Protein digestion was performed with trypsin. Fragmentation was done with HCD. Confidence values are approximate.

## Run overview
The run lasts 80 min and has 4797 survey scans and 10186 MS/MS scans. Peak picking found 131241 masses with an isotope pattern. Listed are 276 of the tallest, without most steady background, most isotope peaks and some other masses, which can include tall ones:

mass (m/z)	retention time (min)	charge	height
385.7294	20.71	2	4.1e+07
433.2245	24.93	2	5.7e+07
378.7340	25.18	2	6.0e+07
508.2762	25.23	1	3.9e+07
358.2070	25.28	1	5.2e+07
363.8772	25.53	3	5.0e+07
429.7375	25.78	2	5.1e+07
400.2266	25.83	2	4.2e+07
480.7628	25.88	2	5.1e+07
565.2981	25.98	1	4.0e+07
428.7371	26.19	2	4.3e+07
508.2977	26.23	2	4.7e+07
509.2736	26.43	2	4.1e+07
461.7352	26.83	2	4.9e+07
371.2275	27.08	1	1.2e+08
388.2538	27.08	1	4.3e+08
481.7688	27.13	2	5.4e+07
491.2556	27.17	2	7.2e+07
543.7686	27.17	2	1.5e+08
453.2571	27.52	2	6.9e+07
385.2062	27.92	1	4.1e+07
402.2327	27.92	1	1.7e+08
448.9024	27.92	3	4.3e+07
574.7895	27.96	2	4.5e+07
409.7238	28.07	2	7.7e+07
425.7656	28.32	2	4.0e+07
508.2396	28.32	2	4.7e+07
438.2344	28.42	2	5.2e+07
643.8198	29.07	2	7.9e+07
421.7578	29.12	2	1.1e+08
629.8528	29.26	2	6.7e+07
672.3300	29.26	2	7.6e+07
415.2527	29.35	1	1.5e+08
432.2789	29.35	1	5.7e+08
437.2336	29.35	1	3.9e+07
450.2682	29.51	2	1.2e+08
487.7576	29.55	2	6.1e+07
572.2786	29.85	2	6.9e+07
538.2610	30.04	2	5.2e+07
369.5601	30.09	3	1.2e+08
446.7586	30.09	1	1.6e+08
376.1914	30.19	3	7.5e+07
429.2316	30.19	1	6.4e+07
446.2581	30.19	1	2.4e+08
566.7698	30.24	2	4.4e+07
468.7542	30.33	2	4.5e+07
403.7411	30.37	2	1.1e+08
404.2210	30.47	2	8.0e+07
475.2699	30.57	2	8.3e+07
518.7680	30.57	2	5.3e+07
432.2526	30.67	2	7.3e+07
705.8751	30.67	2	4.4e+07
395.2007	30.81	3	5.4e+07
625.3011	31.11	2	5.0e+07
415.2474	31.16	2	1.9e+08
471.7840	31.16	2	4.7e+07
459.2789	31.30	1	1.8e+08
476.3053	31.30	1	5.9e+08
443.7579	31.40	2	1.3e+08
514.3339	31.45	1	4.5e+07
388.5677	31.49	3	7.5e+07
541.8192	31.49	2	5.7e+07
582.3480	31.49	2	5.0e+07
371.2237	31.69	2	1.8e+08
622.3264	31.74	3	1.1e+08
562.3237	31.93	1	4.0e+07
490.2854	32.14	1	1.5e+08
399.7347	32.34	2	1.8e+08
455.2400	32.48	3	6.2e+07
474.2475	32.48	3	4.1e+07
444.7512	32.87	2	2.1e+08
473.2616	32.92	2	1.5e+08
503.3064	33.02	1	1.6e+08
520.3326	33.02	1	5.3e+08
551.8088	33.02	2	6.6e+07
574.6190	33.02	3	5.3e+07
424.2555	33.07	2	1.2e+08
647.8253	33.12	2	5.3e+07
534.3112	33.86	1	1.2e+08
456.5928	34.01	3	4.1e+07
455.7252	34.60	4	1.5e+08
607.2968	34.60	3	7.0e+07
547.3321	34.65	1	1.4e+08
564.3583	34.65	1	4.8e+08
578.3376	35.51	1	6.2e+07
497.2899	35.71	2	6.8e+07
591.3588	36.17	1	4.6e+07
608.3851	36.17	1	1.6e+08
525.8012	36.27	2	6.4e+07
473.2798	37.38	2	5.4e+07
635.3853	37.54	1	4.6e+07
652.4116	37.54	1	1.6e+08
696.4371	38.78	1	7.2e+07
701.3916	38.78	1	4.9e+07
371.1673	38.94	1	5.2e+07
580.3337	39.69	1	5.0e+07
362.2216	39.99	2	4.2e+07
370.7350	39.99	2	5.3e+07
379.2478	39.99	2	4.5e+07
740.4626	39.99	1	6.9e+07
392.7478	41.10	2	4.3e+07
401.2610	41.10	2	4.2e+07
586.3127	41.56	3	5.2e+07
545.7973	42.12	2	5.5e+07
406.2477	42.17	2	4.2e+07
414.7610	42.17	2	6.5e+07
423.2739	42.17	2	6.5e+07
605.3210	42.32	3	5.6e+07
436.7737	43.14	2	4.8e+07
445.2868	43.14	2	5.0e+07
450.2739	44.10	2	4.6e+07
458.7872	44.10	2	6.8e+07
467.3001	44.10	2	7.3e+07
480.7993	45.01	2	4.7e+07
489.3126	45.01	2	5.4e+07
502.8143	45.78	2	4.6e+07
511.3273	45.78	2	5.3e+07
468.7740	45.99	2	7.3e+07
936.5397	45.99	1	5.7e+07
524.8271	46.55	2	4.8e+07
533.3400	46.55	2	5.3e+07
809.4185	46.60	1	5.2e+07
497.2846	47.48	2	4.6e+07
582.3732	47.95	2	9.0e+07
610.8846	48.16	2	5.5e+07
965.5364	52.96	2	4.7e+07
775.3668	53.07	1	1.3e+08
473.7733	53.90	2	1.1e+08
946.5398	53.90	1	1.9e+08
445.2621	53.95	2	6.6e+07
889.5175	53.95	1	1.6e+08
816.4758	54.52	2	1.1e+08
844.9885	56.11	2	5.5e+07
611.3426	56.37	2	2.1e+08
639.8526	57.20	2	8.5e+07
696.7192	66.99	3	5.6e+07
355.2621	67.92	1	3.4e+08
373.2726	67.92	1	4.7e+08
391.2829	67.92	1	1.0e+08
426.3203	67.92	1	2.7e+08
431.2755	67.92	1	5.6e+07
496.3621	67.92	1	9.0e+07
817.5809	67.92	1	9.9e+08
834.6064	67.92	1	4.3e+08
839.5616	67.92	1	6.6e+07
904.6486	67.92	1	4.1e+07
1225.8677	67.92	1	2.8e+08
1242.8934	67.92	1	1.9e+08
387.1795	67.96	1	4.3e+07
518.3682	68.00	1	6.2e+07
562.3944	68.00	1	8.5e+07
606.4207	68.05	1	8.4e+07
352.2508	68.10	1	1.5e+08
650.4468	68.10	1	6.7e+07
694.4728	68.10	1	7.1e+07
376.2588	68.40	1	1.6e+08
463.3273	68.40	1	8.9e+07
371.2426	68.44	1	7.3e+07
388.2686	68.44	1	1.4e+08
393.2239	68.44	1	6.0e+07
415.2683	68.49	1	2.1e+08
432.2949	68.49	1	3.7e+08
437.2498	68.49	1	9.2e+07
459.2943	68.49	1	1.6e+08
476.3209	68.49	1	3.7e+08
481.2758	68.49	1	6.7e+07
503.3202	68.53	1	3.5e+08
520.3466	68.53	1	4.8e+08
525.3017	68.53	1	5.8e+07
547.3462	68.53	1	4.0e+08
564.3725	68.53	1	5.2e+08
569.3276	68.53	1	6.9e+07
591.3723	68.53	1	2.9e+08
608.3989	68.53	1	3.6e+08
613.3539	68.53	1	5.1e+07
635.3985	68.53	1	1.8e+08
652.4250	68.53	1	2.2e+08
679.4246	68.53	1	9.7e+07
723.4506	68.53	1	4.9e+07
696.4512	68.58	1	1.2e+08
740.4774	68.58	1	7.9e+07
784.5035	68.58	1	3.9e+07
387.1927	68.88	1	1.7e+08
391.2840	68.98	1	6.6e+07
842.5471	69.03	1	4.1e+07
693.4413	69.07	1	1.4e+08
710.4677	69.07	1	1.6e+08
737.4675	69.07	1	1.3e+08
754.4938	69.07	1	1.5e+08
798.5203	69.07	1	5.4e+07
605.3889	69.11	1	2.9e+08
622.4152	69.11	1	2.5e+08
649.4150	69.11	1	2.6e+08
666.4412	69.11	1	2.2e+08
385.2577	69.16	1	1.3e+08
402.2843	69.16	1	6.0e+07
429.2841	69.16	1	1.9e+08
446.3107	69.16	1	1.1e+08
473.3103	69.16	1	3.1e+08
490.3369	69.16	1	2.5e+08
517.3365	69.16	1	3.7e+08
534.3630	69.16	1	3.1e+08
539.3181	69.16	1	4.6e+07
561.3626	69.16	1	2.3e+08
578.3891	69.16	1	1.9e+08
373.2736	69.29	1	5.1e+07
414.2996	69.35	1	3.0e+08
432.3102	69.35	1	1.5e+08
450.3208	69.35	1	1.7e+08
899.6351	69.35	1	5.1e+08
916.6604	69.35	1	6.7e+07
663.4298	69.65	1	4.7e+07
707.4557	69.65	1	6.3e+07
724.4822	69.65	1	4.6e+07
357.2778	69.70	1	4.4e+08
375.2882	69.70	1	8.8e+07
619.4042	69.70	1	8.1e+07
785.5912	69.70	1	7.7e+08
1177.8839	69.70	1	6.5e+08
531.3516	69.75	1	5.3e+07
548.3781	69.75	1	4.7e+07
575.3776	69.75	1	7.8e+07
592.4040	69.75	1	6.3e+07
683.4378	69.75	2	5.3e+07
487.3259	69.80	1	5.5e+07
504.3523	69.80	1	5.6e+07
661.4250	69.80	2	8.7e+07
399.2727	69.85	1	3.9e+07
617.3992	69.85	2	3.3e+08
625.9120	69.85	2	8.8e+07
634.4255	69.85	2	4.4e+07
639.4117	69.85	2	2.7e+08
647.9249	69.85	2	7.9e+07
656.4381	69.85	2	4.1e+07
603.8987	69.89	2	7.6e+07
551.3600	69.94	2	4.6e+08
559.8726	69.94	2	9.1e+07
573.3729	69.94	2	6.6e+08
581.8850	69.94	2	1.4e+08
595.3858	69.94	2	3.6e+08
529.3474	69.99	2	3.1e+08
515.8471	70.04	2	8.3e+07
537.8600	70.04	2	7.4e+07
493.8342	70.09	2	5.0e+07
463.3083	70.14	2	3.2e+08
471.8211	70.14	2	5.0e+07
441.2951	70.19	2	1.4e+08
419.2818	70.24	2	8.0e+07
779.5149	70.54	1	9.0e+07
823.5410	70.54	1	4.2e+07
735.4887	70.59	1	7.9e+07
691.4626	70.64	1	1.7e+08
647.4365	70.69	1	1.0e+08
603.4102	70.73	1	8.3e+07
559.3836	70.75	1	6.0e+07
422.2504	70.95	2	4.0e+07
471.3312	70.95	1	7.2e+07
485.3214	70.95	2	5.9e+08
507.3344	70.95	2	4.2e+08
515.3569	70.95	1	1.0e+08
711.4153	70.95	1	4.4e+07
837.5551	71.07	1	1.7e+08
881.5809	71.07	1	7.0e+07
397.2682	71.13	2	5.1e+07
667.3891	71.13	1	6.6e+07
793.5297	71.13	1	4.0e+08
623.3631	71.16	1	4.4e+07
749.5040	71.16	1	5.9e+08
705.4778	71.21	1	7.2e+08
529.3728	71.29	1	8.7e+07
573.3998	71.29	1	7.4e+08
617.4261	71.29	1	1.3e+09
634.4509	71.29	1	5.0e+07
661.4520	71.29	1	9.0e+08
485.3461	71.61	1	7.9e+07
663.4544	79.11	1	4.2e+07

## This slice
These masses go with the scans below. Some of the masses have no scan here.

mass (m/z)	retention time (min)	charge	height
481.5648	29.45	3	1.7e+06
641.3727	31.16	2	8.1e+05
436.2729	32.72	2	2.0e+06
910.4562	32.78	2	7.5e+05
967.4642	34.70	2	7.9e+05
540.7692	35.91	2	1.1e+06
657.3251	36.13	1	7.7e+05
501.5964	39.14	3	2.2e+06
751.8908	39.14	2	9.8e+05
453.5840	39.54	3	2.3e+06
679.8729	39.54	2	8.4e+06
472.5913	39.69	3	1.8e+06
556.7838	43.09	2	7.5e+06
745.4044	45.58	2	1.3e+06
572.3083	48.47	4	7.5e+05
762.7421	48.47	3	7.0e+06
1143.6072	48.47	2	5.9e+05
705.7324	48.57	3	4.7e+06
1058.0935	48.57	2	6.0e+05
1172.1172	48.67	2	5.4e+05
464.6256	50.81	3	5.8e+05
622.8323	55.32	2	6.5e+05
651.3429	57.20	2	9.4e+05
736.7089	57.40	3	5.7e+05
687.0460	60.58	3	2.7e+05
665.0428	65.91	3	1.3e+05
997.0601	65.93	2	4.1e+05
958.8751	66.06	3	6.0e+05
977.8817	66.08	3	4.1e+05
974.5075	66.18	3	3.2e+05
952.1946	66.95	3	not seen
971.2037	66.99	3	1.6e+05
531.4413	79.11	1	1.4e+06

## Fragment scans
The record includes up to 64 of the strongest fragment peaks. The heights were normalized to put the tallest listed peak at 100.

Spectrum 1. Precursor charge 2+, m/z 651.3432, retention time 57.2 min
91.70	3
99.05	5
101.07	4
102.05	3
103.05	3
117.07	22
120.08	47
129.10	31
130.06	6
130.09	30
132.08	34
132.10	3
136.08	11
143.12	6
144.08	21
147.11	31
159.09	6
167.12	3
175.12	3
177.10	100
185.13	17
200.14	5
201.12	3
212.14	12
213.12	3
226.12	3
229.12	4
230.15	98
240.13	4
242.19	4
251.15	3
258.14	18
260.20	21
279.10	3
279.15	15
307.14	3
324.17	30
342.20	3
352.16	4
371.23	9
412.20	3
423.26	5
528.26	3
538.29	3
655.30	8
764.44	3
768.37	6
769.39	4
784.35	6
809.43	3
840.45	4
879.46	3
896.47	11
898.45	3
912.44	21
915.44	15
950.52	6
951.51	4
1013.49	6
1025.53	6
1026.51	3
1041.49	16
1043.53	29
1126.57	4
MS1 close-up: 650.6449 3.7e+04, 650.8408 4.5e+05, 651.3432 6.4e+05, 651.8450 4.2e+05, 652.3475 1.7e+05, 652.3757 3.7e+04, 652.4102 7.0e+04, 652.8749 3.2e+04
Peptide call: [Carbamidomethyl]-FFADLLDYIK
How sure: leaning, 70%
Close rivals: -
Fragment assignments: 120.08 is Imm-F; 129.10 is y1-H2O+; 130.09 is y1-NH3+; 136.08 is Imm-Y; 147.11 is y1+; 177.10 is a1+; 242.19 is y2-H2O+; 260.20 is y2+; 324.17 is a2+; 342.20 is internal DLL; 352.16 is b2+; 423.26 is y3+; 538.29 is y4+; 764.44 is y6+; 950.52 is y8+

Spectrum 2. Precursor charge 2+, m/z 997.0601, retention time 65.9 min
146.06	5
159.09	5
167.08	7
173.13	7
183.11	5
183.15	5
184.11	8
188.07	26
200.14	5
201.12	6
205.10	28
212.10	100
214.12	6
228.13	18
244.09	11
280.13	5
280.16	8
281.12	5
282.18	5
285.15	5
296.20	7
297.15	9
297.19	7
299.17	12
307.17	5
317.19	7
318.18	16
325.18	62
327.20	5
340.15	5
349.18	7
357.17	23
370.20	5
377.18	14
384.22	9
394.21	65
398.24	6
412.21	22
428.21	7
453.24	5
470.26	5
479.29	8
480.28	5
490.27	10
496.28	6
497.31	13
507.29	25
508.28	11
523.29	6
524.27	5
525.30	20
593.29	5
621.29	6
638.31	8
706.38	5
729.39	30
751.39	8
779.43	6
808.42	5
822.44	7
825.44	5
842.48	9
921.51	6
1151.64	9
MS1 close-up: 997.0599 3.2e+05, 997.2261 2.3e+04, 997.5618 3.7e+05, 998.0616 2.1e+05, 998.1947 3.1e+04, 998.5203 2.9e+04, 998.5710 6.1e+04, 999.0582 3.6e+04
Peptide call: LNEIANLAVNVIPNLSLW
How sure: fairly confident, 90%
Close rivals: -
Fragment assignments: 159.09 is Imm-W; 200.14 is a2+; 205.10 is y1+; 228.13 is b2+; 285.15 is internal AVN; 299.17 is internal IAN; 318.18 is y2+; 325.18 is internal IPN; 327.20 is internal NVI; 340.15 is b3-NH3+; 357.17 is b3+; 370.20 is internal ANLA; 384.22 is internal AVNV; 398.24 is internal NLAV; 412.21 is internal PNLS; 428.21 is internal NEIA; 453.24 is b4-NH3+; 470.26 is b4+; 523.29 is b5-H2O+; 524.27 is b5-NH3+; 525.30 is internal PNLSL; 638.31 is b6-NH3+; 729.39 is y6+; 751.39 is b7-NH3+; 825.44 is y7-NH3+; 842.48 is y7+; 1151.64 is b11+

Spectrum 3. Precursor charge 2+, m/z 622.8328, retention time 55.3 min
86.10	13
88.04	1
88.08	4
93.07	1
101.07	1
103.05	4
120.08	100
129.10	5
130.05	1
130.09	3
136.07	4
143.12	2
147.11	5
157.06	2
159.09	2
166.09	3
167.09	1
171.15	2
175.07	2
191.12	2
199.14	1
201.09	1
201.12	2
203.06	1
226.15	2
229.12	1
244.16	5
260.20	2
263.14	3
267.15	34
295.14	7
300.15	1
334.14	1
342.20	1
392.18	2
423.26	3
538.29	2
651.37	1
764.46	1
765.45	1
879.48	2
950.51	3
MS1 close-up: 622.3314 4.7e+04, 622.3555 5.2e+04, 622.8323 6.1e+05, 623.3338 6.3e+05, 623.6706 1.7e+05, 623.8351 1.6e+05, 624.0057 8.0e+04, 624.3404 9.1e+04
Peptide call: FFADLLDYIK
How sure: confident, 99%
Close rivals: -
Fragment assignments: 86.10 is Imm-L/I; 88.04 is Imm-D; 120.08 is Imm-F; 129.10 is y1-H2O+; 130.09 is y1-NH3+; 136.07 is Imm-Y; 147.11 is y1+; 201.12 is internal DL-CO; 229.12 is internal DL; 260.20 is y2+; 267.15 is a2+; 295.14 is b2+; 300.15 is internal ADL; 334.14 is internal FAD; 342.20 is internal DLL; 392.18 is internal LDY; 423.26 is y3+; 538.29 is y4+; 651.37 is y5+; 879.48 is y7+; 950.51 is y8+

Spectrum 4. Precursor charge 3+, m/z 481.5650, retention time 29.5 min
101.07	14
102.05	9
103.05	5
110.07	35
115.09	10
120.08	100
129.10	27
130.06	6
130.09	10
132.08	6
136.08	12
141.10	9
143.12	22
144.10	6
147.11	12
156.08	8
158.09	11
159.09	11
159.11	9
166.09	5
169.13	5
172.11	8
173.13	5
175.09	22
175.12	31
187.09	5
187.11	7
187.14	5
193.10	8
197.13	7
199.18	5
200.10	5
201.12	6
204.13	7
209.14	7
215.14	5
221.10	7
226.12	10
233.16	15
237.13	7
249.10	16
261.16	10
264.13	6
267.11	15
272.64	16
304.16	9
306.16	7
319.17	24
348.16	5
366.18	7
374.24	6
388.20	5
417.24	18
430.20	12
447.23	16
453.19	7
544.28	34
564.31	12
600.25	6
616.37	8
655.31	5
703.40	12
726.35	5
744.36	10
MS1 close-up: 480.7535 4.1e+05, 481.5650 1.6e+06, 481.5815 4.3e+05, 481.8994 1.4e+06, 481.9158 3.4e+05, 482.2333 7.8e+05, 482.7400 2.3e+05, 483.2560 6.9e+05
Peptide call: FWEHVAEPQGSR
How sure: confident, 99%
Close rivals: -
Fragment assignments: 101.07 is Imm-Q; 102.05 is Imm-E; 110.07 is Imm-H; 120.08 is Imm-F; 158.09 is y1-NH3+; 159.09 is Imm-W; 175.12 is y1+; 209.14 is internal HV-CO; 226.12 is internal PQ; 237.13 is internal HV; 249.10 is internal EH-H2O; 264.13 is y5-NH3++; 267.11 is internal EH; 272.64 is y5++; 306.16 is a2+; 319.17 is y3+; 348.16 is internal EHV-H2O; 366.18 is internal EHV; 430.20 is y4-NH3+; 447.23 is y4+; 453.19 is internal WEH; 544.28 is y5+; 600.25 is b4+; 655.31 is y6-H2O+; 726.35 is y7-H2O+; 744.36 is y7+

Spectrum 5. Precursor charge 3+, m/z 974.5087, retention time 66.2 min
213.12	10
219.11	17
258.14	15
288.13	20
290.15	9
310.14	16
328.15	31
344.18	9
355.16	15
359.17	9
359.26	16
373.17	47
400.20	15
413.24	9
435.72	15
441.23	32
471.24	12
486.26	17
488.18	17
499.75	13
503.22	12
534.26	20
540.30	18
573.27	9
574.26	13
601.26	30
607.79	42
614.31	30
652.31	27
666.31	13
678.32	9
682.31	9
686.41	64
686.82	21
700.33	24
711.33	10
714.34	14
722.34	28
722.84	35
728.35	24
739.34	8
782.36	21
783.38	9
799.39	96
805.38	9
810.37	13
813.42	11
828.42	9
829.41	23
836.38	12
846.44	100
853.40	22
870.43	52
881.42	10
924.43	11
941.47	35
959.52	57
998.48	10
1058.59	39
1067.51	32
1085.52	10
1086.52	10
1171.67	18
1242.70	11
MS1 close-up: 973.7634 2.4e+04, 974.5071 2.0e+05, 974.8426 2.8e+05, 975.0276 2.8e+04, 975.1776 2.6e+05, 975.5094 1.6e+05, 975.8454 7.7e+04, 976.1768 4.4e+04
Peptide call: [Carbamidomethyl]-LSDLQNAAAGSFASAFAALVLC[Carbamidomethyl]PTELVK
How sure: leaning, 70%
Close rivals: -
Fragment assignments: 219.11 is internal FA; 258.14 is b2+; 290.15 is internal AFA; 310.14 is internal PTE-H2O; 328.15 is internal PTE; 344.18 is internal TEL; 355.16 is b3-H2O+; 359.26 is y3+; 373.17 is b3+; 441.23 is internal PTEL; 486.26 is b4+; 488.18 is internal C[Carbamidomethyl]PTE; 540.30 is internal PTELV; 614.31 is b5+; 686.41 is y6+; 711.33 is b6-NH3+; 728.35 is b6+; 782.36 is b7-NH3+; 799.39 is b7+; 828.42 is y7-H2O+; 829.41 is y7-NH3+; 846.44 is y7+; 853.40 is b8-NH3+; 870.43 is b8+; 924.43 is b9-NH3+; 941.47 is b9+; 959.52 is y8+; 998.48 is b10+; 1058.59 is y9+; 1067.51 is b11-H2O+; 1085.52 is b11+; 1086.52 is b11+ isotope; 1171.67 is y10+; 1242.70 is y11+

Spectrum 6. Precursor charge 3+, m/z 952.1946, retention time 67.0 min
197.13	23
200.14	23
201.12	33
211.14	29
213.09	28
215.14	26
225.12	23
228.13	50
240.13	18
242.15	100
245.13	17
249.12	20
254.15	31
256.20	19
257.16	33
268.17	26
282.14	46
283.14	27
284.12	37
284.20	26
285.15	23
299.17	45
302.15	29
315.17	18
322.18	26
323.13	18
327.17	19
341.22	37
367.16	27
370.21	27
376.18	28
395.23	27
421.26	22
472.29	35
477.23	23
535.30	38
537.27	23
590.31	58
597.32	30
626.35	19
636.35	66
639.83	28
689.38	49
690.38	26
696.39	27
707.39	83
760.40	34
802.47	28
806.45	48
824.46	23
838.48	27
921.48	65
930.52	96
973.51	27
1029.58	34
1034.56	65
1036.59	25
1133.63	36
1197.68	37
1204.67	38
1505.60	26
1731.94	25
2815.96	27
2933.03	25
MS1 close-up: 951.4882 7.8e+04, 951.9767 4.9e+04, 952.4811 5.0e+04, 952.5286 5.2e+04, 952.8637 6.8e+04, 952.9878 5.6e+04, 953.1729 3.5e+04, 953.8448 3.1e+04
Peptide call: IQPGETVLVTAAAGATGLAVIDVATNVFR
How sure: fairly confident, 90%
Close rivals: -
Fragment assignments: 225.12 is b2-NH3+; 242.15 is b2+; 283.14 is internal QPG; 284.12 is internal PGE; 284.20 is internal LAV; 315.17 is internal TNV; 322.18 is y2+; 341.22 is internal GLAV; 421.26 is y3+; 535.30 is y4+; 597.32 is internal PGETVL; 636.35 is y5+; 689.38 is y6-H2O+; 707.39 is y6+; 806.45 is y7+; 838.48 is b8+; 921.48 is y8+; 1034.56 is y9+; 1133.63 is y10+; 1204.67 is y11+

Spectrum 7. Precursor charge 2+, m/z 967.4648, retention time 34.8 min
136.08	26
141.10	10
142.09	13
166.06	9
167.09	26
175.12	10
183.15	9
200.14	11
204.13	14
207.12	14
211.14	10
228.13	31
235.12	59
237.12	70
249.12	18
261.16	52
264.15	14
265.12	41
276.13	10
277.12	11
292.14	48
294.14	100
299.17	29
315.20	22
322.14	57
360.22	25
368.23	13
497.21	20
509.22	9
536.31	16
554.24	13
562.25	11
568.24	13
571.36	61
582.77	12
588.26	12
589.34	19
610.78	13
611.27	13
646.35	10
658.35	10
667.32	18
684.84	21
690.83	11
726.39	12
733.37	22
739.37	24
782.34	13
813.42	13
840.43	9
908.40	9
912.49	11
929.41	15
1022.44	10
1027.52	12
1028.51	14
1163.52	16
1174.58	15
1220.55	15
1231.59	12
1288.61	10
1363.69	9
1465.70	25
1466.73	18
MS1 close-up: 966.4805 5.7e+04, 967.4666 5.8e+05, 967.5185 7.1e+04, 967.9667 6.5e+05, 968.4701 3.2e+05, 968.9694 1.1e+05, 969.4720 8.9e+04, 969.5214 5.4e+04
Peptide call: [Carbamidomethyl]-TYFPHFDVSHGSAQVKG
How sure: doubtful, 30%
Close rivals: TYFPHFDVSH[Carbamidomethyl]GSAQVKG (doubtful, 5%)
Fragment assignments for the first candidate: 136.08 is Imm-Y; 204.13 is y2+; 294.14 is a2+; 299.17 is internal AQV; 322.14 is b2+; 497.21 is internal PHFD; 589.34 is y6+; 646.35 is y7+; 684.84 is y13++; 733.37 is y14++; 1231.59 is y12+; 1465.70 is y14+

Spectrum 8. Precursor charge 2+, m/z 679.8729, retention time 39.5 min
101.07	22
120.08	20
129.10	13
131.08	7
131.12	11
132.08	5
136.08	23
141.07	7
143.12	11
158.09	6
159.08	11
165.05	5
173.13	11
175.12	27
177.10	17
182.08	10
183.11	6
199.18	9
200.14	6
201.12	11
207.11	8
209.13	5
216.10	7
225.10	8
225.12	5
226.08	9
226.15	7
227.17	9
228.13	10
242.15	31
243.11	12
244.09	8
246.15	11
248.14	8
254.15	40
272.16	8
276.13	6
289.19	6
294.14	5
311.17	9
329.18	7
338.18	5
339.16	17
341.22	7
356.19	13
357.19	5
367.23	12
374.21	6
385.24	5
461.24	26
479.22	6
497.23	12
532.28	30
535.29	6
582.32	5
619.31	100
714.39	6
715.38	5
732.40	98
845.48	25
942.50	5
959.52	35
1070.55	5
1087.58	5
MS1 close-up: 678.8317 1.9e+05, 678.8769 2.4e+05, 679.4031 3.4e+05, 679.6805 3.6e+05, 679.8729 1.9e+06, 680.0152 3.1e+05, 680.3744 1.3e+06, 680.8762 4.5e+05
Peptide call: ASLQNLLSASQAR
How sure: confident, 99%
Close rivals: -
Fragment assignments: 101.07 is Imm-Q; 131.08 is a2+; 141.07 is b2-H2O+; 158.09 is y1-NH3+; 159.08 is b2+; 173.13 is internal SL-CO; 175.12 is y1+; 183.11 is internal SL-H2O; 199.18 is internal LL-CO; 200.14 is internal NL-CO; 201.12 is internal SL; 216.10 is internal SQ; 227.17 is internal LL; 228.13 is internal NL; 242.15 is internal LQ; 243.11 is internal QN; 246.15 is y2+; 254.15 is b3-H2O+; 272.16 is b3+; 311.17 is internal SLQ-H2O; 329.18 is internal SLQ; 341.22 is internal NLL; 356.19 is internal LQN; 357.19 is y3-NH3+; 374.21 is y3+; 385.24 is internal LLSA; 461.24 is y4+; 497.23 is b5-NH3+; 532.28 is y5+; 535.29 is y10-H2O++; 619.31 is y6+; 714.39 is y7-H2O+; 715.38 is y7-NH3+; 732.40 is y7+; 845.48 is y8+; 942.50 is y9-NH3+; 959.52 is y9+; 1070.55 is y10-NH3+; 1087.58 is y10+

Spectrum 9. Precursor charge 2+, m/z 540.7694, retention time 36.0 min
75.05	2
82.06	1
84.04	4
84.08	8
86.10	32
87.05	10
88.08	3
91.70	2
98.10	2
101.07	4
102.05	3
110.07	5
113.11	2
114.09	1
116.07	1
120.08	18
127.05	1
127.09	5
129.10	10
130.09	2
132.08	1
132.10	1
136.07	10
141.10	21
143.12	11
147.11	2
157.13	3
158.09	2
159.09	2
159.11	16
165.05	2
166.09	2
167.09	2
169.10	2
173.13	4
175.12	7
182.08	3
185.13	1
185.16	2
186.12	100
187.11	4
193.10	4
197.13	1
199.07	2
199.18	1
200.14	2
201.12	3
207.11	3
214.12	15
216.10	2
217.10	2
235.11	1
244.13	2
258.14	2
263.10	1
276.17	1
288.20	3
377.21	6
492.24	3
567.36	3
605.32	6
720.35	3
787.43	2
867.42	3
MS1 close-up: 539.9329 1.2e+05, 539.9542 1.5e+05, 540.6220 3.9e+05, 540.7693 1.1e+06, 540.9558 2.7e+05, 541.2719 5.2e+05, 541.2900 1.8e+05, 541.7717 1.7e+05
Peptide call: [Carbamidomethyl]-GVFDLDTTR
How sure: leaning, 70%
Close rivals: -
Fragment assignments: 86.10 is Imm-L/I; 87.05 is a1+; 120.08 is Imm-F; 158.09 is y1-NH3+; 175.12 is y1+; 186.12 is a2+; 214.12 is b2+; 235.11 is internal FD-CO; 263.10 is internal FD; 276.17 is y2+; 377.21 is y3+; 492.24 is y4+; 605.32 is y5+; 720.35 is y6+; 867.42 is y7+

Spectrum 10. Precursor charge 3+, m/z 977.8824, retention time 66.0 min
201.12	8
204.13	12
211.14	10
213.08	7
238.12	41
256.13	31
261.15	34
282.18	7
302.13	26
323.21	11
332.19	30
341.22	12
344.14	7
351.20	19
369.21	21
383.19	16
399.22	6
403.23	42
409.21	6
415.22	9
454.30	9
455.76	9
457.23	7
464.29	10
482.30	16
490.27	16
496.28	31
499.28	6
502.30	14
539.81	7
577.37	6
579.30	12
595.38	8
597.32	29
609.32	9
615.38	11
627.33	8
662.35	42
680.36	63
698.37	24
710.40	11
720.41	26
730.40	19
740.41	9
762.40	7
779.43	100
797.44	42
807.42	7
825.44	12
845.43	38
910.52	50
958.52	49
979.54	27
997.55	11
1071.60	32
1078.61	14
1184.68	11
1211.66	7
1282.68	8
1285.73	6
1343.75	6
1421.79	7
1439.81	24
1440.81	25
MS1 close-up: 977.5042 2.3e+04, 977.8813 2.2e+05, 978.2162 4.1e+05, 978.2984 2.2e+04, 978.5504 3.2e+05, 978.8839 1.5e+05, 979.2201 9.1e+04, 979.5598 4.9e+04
Peptide call: [Carbamidomethyl]-LPDLTTVISVDAPLPGTLLLDDIVAAGGK
How sure: leaning, 75%
Close rivals: -
Fragment assignments: 201.12 is internal TV; 204.13 is y2+; 211.14 is internal PL; 213.08 is internal PD; 238.12 is internal PGT-H2O; 256.13 is internal PGT; 261.15 is y3+; 282.18 is internal APL; 302.13 is internal SVD; 332.19 is y4+; 344.14 is internal LDD; 369.21 is internal LPGT; 383.19 is b3+; 399.22 is internal DIVA; 403.23 is y5+; 415.22 is internal ISVD; 457.23 is internal LLDD; 482.30 is internal PGTLL; 496.28 is b4+; 502.30 is y6+; 579.30 is b5-H2O+; 595.38 is internal PGTLLL; 597.32 is b5+; 615.38 is y7+; 627.33 is internal PDLTTV; 680.36 is b6-H2O+; 698.37 is b6+; 720.41 is y15++; 730.40 is y8+; 779.43 is b7-H2O+; 797.44 is b7+; 845.43 is y9+; 910.52 is b8+; 958.52 is y10+; 979.54 is b9-H2O+; 997.55 is b9+; 1071.60 is y11+; 1078.61 is b10-H2O+; 1184.68 is y12+; 1211.66 is b11+; 1282.68 is b12+; 1285.73 is y13+; 1421.79 is y15-H2O+; 1439.81 is y15+; 1440.81 is y15+ isotope

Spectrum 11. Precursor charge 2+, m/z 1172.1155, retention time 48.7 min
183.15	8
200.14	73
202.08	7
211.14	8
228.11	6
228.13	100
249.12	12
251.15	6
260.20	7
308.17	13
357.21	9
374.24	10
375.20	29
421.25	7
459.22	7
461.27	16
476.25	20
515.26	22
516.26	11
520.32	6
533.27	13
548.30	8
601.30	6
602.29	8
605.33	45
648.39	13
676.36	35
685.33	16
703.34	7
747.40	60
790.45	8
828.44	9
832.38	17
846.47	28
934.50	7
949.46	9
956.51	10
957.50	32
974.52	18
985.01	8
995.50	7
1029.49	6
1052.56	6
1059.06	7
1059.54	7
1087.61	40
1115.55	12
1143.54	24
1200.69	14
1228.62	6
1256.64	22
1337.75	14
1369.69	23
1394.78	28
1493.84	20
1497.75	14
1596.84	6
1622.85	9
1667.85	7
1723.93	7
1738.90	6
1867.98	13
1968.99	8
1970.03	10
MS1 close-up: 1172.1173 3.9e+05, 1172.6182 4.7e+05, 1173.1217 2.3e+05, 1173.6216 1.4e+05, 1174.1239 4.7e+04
Peptide call: [Carbamidomethyl]-VAFTGSTEVGHLIQVAAGSSNLK
How sure: leaning, 70%
Close rivals: -
Fragment assignments: 200.14 is a2+; 202.08 is internal SN; 228.13 is b2+; 249.12 is internal FT; 251.15 is internal HL; 260.20 is y2+; 308.17 is internal GHL; 357.21 is y3-NH3+; 374.24 is y3+; 375.20 is b3+; 421.25 is internal GHLI; 461.27 is y4+; 476.25 is b4+; 515.26 is b5-H2O+; 533.27 is b5+; 548.30 is y5+; 602.29 is b6-H2O+; 605.33 is y6+; 676.36 is y7+; 703.34 is b7-H2O+; 747.40 is y8+; 832.38 is b8-H2O+; 846.47 is y9+; 934.50 is y19++; 949.46 is b9+; 956.51 is y10-H2O+; 957.50 is y10-NH3+; 974.52 is y10+; 985.01 is y20++; 1087.61 is y11+; 1115.55 is a11+; 1143.54 is b11+; 1200.69 is y12+; 1228.62 is a12+; 1256.64 is b12+; 1337.75 is y13+; 1369.69 is b13+; 1394.78 is y14+; 1493.84 is y15+; 1497.75 is b14+; 1596.84 is b15+; 1622.85 is y16+; 1667.85 is b16+; 1723.93 is y17+; 1738.90 is b17+; 1867.98 is y19+; 1970.03 is b20+

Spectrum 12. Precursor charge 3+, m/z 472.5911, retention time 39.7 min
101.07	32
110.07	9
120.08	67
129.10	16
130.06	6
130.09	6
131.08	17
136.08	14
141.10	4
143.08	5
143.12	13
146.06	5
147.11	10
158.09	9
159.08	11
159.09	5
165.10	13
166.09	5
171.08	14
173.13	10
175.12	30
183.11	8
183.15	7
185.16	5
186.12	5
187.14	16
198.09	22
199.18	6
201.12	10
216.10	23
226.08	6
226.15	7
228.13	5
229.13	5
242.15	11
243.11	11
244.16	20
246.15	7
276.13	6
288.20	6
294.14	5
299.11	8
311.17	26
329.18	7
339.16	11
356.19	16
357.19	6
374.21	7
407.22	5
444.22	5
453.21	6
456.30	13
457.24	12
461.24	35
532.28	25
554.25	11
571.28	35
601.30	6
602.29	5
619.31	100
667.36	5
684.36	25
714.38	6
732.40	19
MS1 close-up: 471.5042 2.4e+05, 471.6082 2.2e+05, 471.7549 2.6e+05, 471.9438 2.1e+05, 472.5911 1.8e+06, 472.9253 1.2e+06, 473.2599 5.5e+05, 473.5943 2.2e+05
Against scan 8, the neutral mass is about 57.02 Da heavier. Recurring here: that scan's y1+, y2+, y3+, y4+, y5+, y6+ and y7+. Moved by the same mass: that scan's b2+ to 216.10, b3+ to 329.18.
Peptide call: [Carbamidomethyl]-ASLQNLLSASQAR
How sure: leaning, 70%
Close rivals: -
Fragment assignments: 101.07 is a1+; 131.08 is internal SA-CO; 158.09 is y1-NH3+; 159.08 is internal SA; 173.13 is internal SL-CO; 175.12 is y1+; 183.11 is internal SL-H2O; 198.09 is b2-H2O+; 201.12 is internal SL; 216.10 is b2+; 228.13 is internal NL; 229.13 is y2-NH3+; 242.15 is internal LQ; 243.11 is internal QN; 246.15 is y2+; 311.17 is b3-H2O+; 329.18 is b3+; 356.19 is internal LQN; 357.19 is y3-NH3+; 374.21 is y3+; 444.22 is y4-NH3+; 457.24 is b4+; 461.24 is y4+; 532.28 is y5+; 554.25 is b5-NH3+; 571.28 is b5+; 601.30 is y6-H2O+; 619.31 is y6+; 684.36 is b6+; 714.38 is y7-H2O+; 732.40 is y7+

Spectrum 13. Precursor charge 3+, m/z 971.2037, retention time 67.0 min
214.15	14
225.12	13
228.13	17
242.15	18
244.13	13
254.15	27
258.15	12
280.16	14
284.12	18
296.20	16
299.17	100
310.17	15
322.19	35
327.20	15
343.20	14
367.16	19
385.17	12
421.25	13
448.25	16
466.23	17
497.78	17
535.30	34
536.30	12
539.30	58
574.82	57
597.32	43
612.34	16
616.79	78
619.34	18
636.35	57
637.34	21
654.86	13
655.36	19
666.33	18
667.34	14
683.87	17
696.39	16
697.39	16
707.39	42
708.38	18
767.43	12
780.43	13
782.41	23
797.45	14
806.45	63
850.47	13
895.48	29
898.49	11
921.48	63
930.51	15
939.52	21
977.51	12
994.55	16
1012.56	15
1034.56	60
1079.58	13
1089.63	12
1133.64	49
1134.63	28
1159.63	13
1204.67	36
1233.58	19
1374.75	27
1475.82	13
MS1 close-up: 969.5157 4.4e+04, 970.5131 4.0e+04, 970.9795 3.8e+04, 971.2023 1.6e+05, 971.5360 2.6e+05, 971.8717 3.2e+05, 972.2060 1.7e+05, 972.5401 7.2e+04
Peptide call: unidentified

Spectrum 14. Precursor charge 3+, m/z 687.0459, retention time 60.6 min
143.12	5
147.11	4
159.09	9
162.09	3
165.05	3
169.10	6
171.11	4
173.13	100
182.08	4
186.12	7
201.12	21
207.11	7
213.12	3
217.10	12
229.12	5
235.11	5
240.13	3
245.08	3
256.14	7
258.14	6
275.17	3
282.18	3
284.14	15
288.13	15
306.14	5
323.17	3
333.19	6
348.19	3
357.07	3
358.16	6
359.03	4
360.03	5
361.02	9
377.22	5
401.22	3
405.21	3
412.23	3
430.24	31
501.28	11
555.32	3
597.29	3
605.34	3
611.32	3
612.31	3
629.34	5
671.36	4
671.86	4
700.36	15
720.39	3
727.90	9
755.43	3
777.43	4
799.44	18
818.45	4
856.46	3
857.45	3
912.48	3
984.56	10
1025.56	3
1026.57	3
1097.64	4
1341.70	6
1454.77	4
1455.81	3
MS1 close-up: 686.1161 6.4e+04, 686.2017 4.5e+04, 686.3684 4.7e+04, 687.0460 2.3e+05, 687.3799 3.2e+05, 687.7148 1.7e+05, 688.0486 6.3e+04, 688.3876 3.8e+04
Peptide call: SIFSAVLDELK[Carbamidomethyl]VAQAPWK
How sure: fairly confident, 90%
Close rivals: -
Fragment assignments: 143.12 is internal AV-CO; 147.11 is y1+; 159.09 is Imm-W; 169.10 is internal AP; 171.11 is internal AV; 173.13 is a2+; 201.12 is b2+; 207.11 is y3-NH3++; 217.10 is internal FS-H2O; 229.12 is internal LD; 235.11 is internal FS; 240.13 is internal SAV-H2O; 245.08 is internal DE; 256.14 is internal PW-CO; 258.14 is internal SAV; 284.14 is internal PW; 288.13 is internal FSA-H2O; 306.14 is internal FSA; 333.19 is y2+; 348.19 is b3+; 358.16 is internal LDE; 405.21 is internal FSAV; 412.23 is y3-H2O+; 430.24 is y3+; 501.28 is y4+; 612.31 is y5-NH3+; 629.34 is y5+; 671.36 is y11++; 671.86 is b12-NH3++; 700.36 is y6+; 727.90 is y12++; 777.43 is y13++; 799.44 is y7+; 856.46 is y15++; 984.56 is y8+; 1097.64 is y9+; 1341.70 is y11+

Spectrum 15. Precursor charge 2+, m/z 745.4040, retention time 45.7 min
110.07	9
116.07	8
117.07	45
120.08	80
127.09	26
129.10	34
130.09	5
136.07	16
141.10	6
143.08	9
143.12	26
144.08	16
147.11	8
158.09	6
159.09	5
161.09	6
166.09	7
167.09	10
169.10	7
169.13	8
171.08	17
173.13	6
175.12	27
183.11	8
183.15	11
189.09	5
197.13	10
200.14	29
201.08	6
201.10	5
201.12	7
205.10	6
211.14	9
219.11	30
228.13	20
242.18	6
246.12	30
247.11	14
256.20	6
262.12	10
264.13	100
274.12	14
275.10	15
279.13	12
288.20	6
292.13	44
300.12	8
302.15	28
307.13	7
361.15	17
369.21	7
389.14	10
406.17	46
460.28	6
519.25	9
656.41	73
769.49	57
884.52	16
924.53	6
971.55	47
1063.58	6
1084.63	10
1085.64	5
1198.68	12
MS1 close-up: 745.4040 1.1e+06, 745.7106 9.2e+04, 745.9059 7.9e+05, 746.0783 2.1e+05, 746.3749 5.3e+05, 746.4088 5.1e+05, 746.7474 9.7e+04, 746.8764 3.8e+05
Peptide call: [Carbamidomethyl]-SFNISDIPVTAIR
How sure: leaning, 70%
Close rivals: -
Fragment assignments: 117.07 is a1+; 120.08 is Imm-F; 158.09 is y1-NH3+; 169.13 is internal PV-CO; 173.13 is internal IS-CO; 175.12 is y1+; 183.11 is internal IS-H2O; 183.15 is internal IP-CO; 197.13 is internal PV; 200.14 is internal NI-CO; 201.12 is internal IS; 211.14 is internal IP; 228.13 is internal NI; 262.12 is internal FN; 264.13 is a2+; 274.12 is b2-H2O+; 288.20 is y2+; 292.13 is b2+; 369.21 is internal PVTA; 389.14 is b3-NH3+; 406.17 is b3+; 460.28 is y4+; 519.25 is b4+; 656.41 is y6+; 769.49 is y7+; 884.52 is y8+; 971.55 is y9+; 1084.63 is y10+; 1198.68 is y11+

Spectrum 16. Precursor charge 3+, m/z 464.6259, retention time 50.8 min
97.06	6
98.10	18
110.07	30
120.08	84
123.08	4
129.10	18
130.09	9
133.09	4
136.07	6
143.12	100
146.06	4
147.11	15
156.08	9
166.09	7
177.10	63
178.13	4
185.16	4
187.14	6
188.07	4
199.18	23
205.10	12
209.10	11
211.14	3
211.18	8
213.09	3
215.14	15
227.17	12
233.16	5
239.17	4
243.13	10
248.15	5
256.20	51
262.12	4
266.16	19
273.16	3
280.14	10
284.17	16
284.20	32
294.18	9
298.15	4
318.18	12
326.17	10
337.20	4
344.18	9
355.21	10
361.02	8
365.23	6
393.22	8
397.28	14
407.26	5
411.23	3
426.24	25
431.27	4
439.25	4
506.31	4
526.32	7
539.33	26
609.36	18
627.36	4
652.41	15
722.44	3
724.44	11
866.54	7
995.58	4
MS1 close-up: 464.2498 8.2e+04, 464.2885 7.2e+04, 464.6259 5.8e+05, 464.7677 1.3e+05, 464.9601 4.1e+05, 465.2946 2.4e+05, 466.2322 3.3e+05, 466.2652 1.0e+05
Peptide call: [Carbamidomethyl]-ILLETLLLAAHK
How sure: leaning, 75%
Close rivals: -
Fragment assignments: 110.07 is Imm-H; 129.10 is y1-H2O+; 130.09 is y1-NH3+; 143.12 is a1+; 147.11 is y1+; 187.14 is internal TL-CO; 199.18 is internal LL-CO; 209.10 is internal AH; 215.14 is internal TL; 227.17 is internal LL; 243.13 is internal LE; 256.20 is a2+; 266.16 is y2-H2O+; 280.14 is internal AAH; 284.17 is y2+; 284.20 is b2+; 326.17 is internal LET-H2O; 337.20 is y3-H2O+; 344.18 is internal LET; 355.21 is y3+; 393.22 is internal LAAH; 397.28 is b3+; 426.24 is y4+; 526.32 is b4+; 539.33 is y5+; 609.36 is b5-H2O+; 627.36 is b5+; 652.41 is y6+; 722.44 is b6-H2O+; 866.54 is y8+; 995.58 is y9+

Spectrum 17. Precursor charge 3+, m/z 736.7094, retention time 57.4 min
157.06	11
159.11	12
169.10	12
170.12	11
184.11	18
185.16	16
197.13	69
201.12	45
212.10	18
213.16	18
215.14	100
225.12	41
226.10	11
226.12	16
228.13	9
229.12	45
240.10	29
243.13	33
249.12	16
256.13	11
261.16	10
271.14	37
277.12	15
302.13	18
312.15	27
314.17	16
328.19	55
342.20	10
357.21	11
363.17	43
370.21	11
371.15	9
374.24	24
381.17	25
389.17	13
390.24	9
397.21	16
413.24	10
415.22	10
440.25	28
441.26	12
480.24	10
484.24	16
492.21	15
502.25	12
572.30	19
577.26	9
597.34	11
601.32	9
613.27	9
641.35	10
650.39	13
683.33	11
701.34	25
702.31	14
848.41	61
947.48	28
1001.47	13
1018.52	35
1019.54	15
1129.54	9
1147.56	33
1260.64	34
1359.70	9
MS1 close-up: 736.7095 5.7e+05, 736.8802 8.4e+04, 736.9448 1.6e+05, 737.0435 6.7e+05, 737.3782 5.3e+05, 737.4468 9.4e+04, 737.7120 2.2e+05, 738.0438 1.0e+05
Peptide call: no confident match

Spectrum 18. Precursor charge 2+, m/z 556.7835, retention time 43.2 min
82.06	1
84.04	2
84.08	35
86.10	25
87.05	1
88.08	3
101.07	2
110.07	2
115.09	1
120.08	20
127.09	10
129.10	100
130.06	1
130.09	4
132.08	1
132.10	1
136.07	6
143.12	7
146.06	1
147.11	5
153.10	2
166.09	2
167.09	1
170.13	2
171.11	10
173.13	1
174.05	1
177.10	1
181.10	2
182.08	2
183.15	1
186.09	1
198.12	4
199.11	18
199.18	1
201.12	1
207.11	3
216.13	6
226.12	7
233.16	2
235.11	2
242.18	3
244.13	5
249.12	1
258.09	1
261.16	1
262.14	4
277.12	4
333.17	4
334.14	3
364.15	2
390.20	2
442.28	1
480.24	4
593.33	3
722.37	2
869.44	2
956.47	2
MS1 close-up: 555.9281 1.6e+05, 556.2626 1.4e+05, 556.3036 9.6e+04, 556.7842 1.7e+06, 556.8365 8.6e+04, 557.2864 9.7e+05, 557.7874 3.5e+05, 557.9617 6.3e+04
Peptide call: [Carbamidomethyl]-VSFELFADK
How sure: leaning, 75%
Close rivals: -
Fragment assignments: 84.04 is Imm-E-H2O; 84.08 is Imm-K-NH3; 86.10 is Imm-L/I; 120.08 is Imm-F; 129.10 is a1+; 130.09 is y1-NH3+; 147.11 is y1+; 207.11 is internal SF-CO; 216.13 is a2+; 226.12 is b2-H2O+; 233.16 is internal LF-CO; 235.11 is internal SF; 244.13 is b2+; 249.12 is internal FE-CO; 261.16 is internal LF; 262.14 is y2+; 277.12 is internal FE; 333.17 is y3+; 334.14 is internal FAD; 364.15 is internal SFE; 390.20 is internal FEL; 480.24 is y4+; 593.33 is y5+; 722.37 is y6+; 869.44 is y7+; 956.47 is y8+

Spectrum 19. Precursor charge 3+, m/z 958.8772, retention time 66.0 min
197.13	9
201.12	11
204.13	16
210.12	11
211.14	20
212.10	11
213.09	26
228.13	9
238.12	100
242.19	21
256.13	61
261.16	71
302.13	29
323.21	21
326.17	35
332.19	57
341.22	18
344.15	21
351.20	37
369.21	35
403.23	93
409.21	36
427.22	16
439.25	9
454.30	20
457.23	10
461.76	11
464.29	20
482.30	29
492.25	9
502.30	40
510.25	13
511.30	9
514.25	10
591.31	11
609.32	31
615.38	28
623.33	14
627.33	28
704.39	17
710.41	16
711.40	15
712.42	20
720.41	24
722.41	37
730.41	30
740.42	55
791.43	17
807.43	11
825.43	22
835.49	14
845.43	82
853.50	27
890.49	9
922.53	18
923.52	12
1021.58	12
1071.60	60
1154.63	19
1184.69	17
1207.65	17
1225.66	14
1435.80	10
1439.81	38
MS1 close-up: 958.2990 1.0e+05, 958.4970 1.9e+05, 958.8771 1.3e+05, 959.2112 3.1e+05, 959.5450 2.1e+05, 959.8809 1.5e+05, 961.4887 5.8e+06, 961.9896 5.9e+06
Peptide call: LPDLTTVISVDAPLPGTLLLDDIVAAGGK
How sure: confident, 99%
Close rivals: -
Fragment assignments: 201.12 is internal TV; 204.13 is y2+; 211.14 is b2+; 213.09 is internal PD; 238.12 is internal PGT-H2O; 256.13 is internal PGT; 261.16 is y3+; 302.13 is internal SVD; 326.17 is b3+; 332.19 is y4+; 344.15 is internal LDD; 369.21 is internal LPGT; 403.23 is y5+; 427.22 is internal PDLT; 439.25 is b4+; 457.23 is internal LLDD; 482.30 is internal PGTLL; 502.30 is y6+; 615.38 is y7+; 623.33 is b6-H2O+; 627.33 is internal PDLTTV; 711.40 is y15-H2O++; 712.42 is a7+; 720.41 is y15++; 722.41 is b7-H2O+; 730.41 is y8+; 740.42 is b7+; 835.49 is b8-H2O+; 845.43 is y9+; 853.50 is b8+; 922.53 is b9-H2O+; 1021.58 is b10-H2O+; 1071.60 is y11+; 1154.63 is b11+; 1184.69 is y12+; 1207.65 is b12-H2O+; 1225.66 is b12+; 1435.80 is b14+; 1439.81 is y15+

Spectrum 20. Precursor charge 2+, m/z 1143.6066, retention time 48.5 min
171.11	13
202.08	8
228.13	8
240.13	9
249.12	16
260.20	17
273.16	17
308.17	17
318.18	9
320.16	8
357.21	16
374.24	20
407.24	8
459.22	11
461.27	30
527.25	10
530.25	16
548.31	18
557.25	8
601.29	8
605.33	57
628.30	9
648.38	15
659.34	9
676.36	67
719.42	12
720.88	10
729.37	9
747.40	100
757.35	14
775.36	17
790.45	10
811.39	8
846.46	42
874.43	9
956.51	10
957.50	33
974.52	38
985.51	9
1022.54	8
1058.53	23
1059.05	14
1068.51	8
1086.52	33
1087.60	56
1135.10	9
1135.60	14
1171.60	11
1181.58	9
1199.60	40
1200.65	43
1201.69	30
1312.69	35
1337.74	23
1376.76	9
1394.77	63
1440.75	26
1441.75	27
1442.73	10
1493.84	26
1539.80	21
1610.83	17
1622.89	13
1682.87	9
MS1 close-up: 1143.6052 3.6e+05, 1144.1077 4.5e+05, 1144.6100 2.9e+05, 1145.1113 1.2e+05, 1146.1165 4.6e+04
Peptide call: VAFTGSTEVGHLIQVAAGSSNLK
How sure: confident, 99%
Close rivals: -
Fragment assignments: 171.11 is b2+; 202.08 is internal SN; 228.13 is internal QV; 249.12 is internal FT; 260.20 is y2+; 308.17 is internal GHL; 318.18 is b3+; 320.16 is internal AFT; 357.21 is y3-NH3+; 374.24 is y3+; 407.24 is internal VGHL; 461.27 is y4+; 548.31 is y5+; 605.33 is y6+; 659.34 is y7-NH3+; 676.36 is y7+; 720.88 is b14++; 747.40 is y8+; 775.36 is b8-H2O+; 846.46 is y9+; 874.43 is b9-H2O+; 956.51 is y10-H2O+; 957.50 is y10-NH3+; 974.52 is y10+; 1068.51 is b11-H2O+; 1086.52 is b11+; 1087.60 is y11+; 1135.10 is parent-NH3++; 1135.60 is parent-NH3++ isotope; 1171.60 is a12+; 1181.58 is b12-H2O+; 1199.60 is b12+; 1312.69 is b13+; 1337.74 is y13+; 1376.76 is y14-H2O+; 1394.77 is y14+; 1440.75 is b14+; 1441.75 is b14+ isotope; 1493.84 is y15+; 1539.80 is b15+; 1610.83 is b16+; 1622.89 is y16+

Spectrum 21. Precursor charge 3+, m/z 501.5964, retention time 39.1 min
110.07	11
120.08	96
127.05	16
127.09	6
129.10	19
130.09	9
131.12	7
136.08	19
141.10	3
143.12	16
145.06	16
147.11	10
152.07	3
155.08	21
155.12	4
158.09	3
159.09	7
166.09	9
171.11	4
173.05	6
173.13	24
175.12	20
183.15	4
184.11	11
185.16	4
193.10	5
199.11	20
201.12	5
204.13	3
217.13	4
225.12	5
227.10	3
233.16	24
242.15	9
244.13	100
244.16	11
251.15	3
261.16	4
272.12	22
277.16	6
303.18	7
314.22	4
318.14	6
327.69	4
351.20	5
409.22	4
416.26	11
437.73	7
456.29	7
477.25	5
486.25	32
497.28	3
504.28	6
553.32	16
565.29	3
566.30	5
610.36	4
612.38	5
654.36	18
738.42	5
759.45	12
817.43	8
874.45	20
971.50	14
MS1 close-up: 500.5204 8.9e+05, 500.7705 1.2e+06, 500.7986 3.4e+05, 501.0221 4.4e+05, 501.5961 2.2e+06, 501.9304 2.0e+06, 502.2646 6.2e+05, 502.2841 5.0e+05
Peptide call: [Carbamidomethyl]-DVLFPGYTHLQR
How sure: fairly confident, 90%
Close rivals: -
Fragment assignments: 110.07 is Imm-H; 120.08 is Imm-F; 127.09 is internal PG-CO; 136.08 is Imm-Y; 145.06 is a1+; 155.08 is internal PG; 158.09 is y1-NH3+; 173.05 is b1+; 175.12 is y1+; 233.16 is internal LF-CO; 242.15 is internal LQ; 244.13 is a2+; 251.15 is internal HL; 261.16 is internal LF; 272.12 is b2+; 277.16 is y4++; 303.18 is y2+; 318.14 is internal PGY; 327.69 is y5++; 409.22 is y6++; 416.26 is y3+; 437.73 is y7++; 477.25 is y8-H2O++; 486.25 is y8++; 553.32 is y4+; 654.36 is y5+; 817.43 is y6+; 874.45 is y7+; 971.50 is y8+

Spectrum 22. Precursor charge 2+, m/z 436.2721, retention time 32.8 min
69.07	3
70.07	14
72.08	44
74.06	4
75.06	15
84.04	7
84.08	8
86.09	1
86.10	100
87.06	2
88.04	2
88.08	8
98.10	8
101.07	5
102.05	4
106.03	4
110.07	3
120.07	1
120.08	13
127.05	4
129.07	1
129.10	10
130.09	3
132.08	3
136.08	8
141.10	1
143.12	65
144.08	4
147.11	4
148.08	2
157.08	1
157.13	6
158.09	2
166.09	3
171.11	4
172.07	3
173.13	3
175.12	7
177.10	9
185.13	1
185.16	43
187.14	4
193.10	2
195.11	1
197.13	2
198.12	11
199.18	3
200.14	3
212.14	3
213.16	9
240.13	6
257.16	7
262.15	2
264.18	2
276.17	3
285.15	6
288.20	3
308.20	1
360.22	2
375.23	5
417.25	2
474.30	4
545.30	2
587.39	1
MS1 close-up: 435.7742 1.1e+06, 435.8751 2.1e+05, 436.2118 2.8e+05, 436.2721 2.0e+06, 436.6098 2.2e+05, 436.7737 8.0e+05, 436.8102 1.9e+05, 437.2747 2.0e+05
Peptide call: [Carbamidomethyl]-INIVLSR
How sure: doubtful, 35%
Close rivals: [Carbamidomethyl]-LNLVLSR (doubtful, 35%)
Fragment assignments for the first candidate: 72.08 is Imm-V; 86.10 is Imm-L/I; 87.06 is Imm-N; 143.12 is a1+; 158.09 is y1-NH3+; 171.11 is b1+; 175.12 is y1+; 185.16 is internal IV-CO; 213.16 is internal IV; 257.16 is a2+; 262.15 is y2+; 285.15 is b2+; 375.23 is y3+; 474.30 is y4+; 587.39 is y5+

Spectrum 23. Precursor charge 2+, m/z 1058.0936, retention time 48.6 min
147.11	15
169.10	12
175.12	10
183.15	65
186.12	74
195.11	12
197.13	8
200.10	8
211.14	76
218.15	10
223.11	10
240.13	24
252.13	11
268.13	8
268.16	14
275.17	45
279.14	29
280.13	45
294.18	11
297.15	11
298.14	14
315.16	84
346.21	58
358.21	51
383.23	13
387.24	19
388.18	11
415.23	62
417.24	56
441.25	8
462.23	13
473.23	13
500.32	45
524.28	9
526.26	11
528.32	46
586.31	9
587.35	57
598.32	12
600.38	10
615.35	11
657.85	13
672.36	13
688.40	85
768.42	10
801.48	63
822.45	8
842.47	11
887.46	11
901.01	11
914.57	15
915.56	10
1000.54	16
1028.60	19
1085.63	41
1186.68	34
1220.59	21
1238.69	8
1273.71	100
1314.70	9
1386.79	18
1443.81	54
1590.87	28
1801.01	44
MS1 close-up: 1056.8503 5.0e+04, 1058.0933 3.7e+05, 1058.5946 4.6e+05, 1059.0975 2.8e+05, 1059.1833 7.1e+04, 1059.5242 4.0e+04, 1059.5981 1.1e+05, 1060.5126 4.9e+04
Peptide call: [Carbamidomethyl]-KEPLFGISTGNIITGLAAGAK
How sure: fairly confident, 90%
Close rivals: -
Fragment assignments: 147.11 is y1+; 183.15 is internal PL-CO; 186.12 is b1+; 200.10 is internal AAG; 211.14 is internal PL; 218.15 is y2+; 275.17 is y3+; 297.15 is b2-H2O+; 298.14 is b2-NH3+; 315.16 is b2+; 346.21 is y4+; 358.21 is internal PLF; 415.23 is internal PLFG; 417.24 is y5+; 528.32 is internal PLFGI; 587.35 is y7+; 615.35 is internal PLFGIS; 657.85 is b12++; 672.36 is b5+; 688.40 is y8+; 801.48 is y9+; 842.47 is b7+; 901.01 is y19++; 914.57 is y10+; 1028.60 is y11+; 1085.63 is y12+; 1186.68 is y13+; 1273.71 is y14+; 1314.70 is b12+; 1386.79 is y15+; 1443.81 is y16+; 1590.87 is y17+; 1801.01 is y19+

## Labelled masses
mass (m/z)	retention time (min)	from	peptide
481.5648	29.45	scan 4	FWEHVAEPQGSR
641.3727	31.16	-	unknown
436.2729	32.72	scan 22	[Carbamidomethyl]-INIVLSR (only a guess)
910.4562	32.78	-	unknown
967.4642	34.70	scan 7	[Carbamidomethyl]-TYFPHFDVSHGSAQVKG (only a guess)
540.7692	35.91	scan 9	[Carbamidomethyl]-GVFDLDTTR (uncertain)
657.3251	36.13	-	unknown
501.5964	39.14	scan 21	[Carbamidomethyl]-DVLFPGYTHLQR
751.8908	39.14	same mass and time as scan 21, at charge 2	[Carbamidomethyl]-DVLFPGYTHLQR
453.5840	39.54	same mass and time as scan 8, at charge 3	ASLQNLLSASQAR
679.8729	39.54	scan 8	ASLQNLLSASQAR
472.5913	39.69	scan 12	[Carbamidomethyl]-ASLQNLLSASQAR (uncertain)
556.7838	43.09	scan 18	[Carbamidomethyl]-VSFELFADK (uncertain)
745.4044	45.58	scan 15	[Carbamidomethyl]-SFNISDIPVTAIR (uncertain)
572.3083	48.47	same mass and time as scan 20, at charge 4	VAFTGSTEVGHLIQVAAGSSNLK
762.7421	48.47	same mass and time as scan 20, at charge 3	VAFTGSTEVGHLIQVAAGSSNLK
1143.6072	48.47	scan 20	VAFTGSTEVGHLIQVAAGSSNLK
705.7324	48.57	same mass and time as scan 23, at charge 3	[Carbamidomethyl]-KEPLFGISTGNIITGLAAGAK
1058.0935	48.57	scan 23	[Carbamidomethyl]-KEPLFGISTGNIITGLAAGAK
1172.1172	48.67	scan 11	[Carbamidomethyl]-VAFTGSTEVGHLIQVAAGSSNLK (uncertain)
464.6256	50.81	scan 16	[Carbamidomethyl]-ILLETLLLAAHK (uncertain)
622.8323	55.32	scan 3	FFADLLDYIK
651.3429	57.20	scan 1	[Carbamidomethyl]-FFADLLDYIK (uncertain)
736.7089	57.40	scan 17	unknown
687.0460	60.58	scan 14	SIFSAVLDELK[Carbamidomethyl]VAQAPWK
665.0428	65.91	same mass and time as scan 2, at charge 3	LNEIANLAVNVIPNLSLW
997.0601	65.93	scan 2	LNEIANLAVNVIPNLSLW
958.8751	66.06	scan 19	LPDLTTVISVDAPLPGTLLLDDIVAAGGK
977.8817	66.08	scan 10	[Carbamidomethyl]-LPDLTTVISVDAPLPGTLLLDDIVAAGGK (uncertain)
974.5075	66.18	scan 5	[Carbamidomethyl]-LSDLQNAAAGSFASAFAALVLC[Carbamidomethyl]PTELVK (uncertain)
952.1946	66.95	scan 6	IQPGETVLVTAAAGATGLAVIDVATNVFR
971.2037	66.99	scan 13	unknown
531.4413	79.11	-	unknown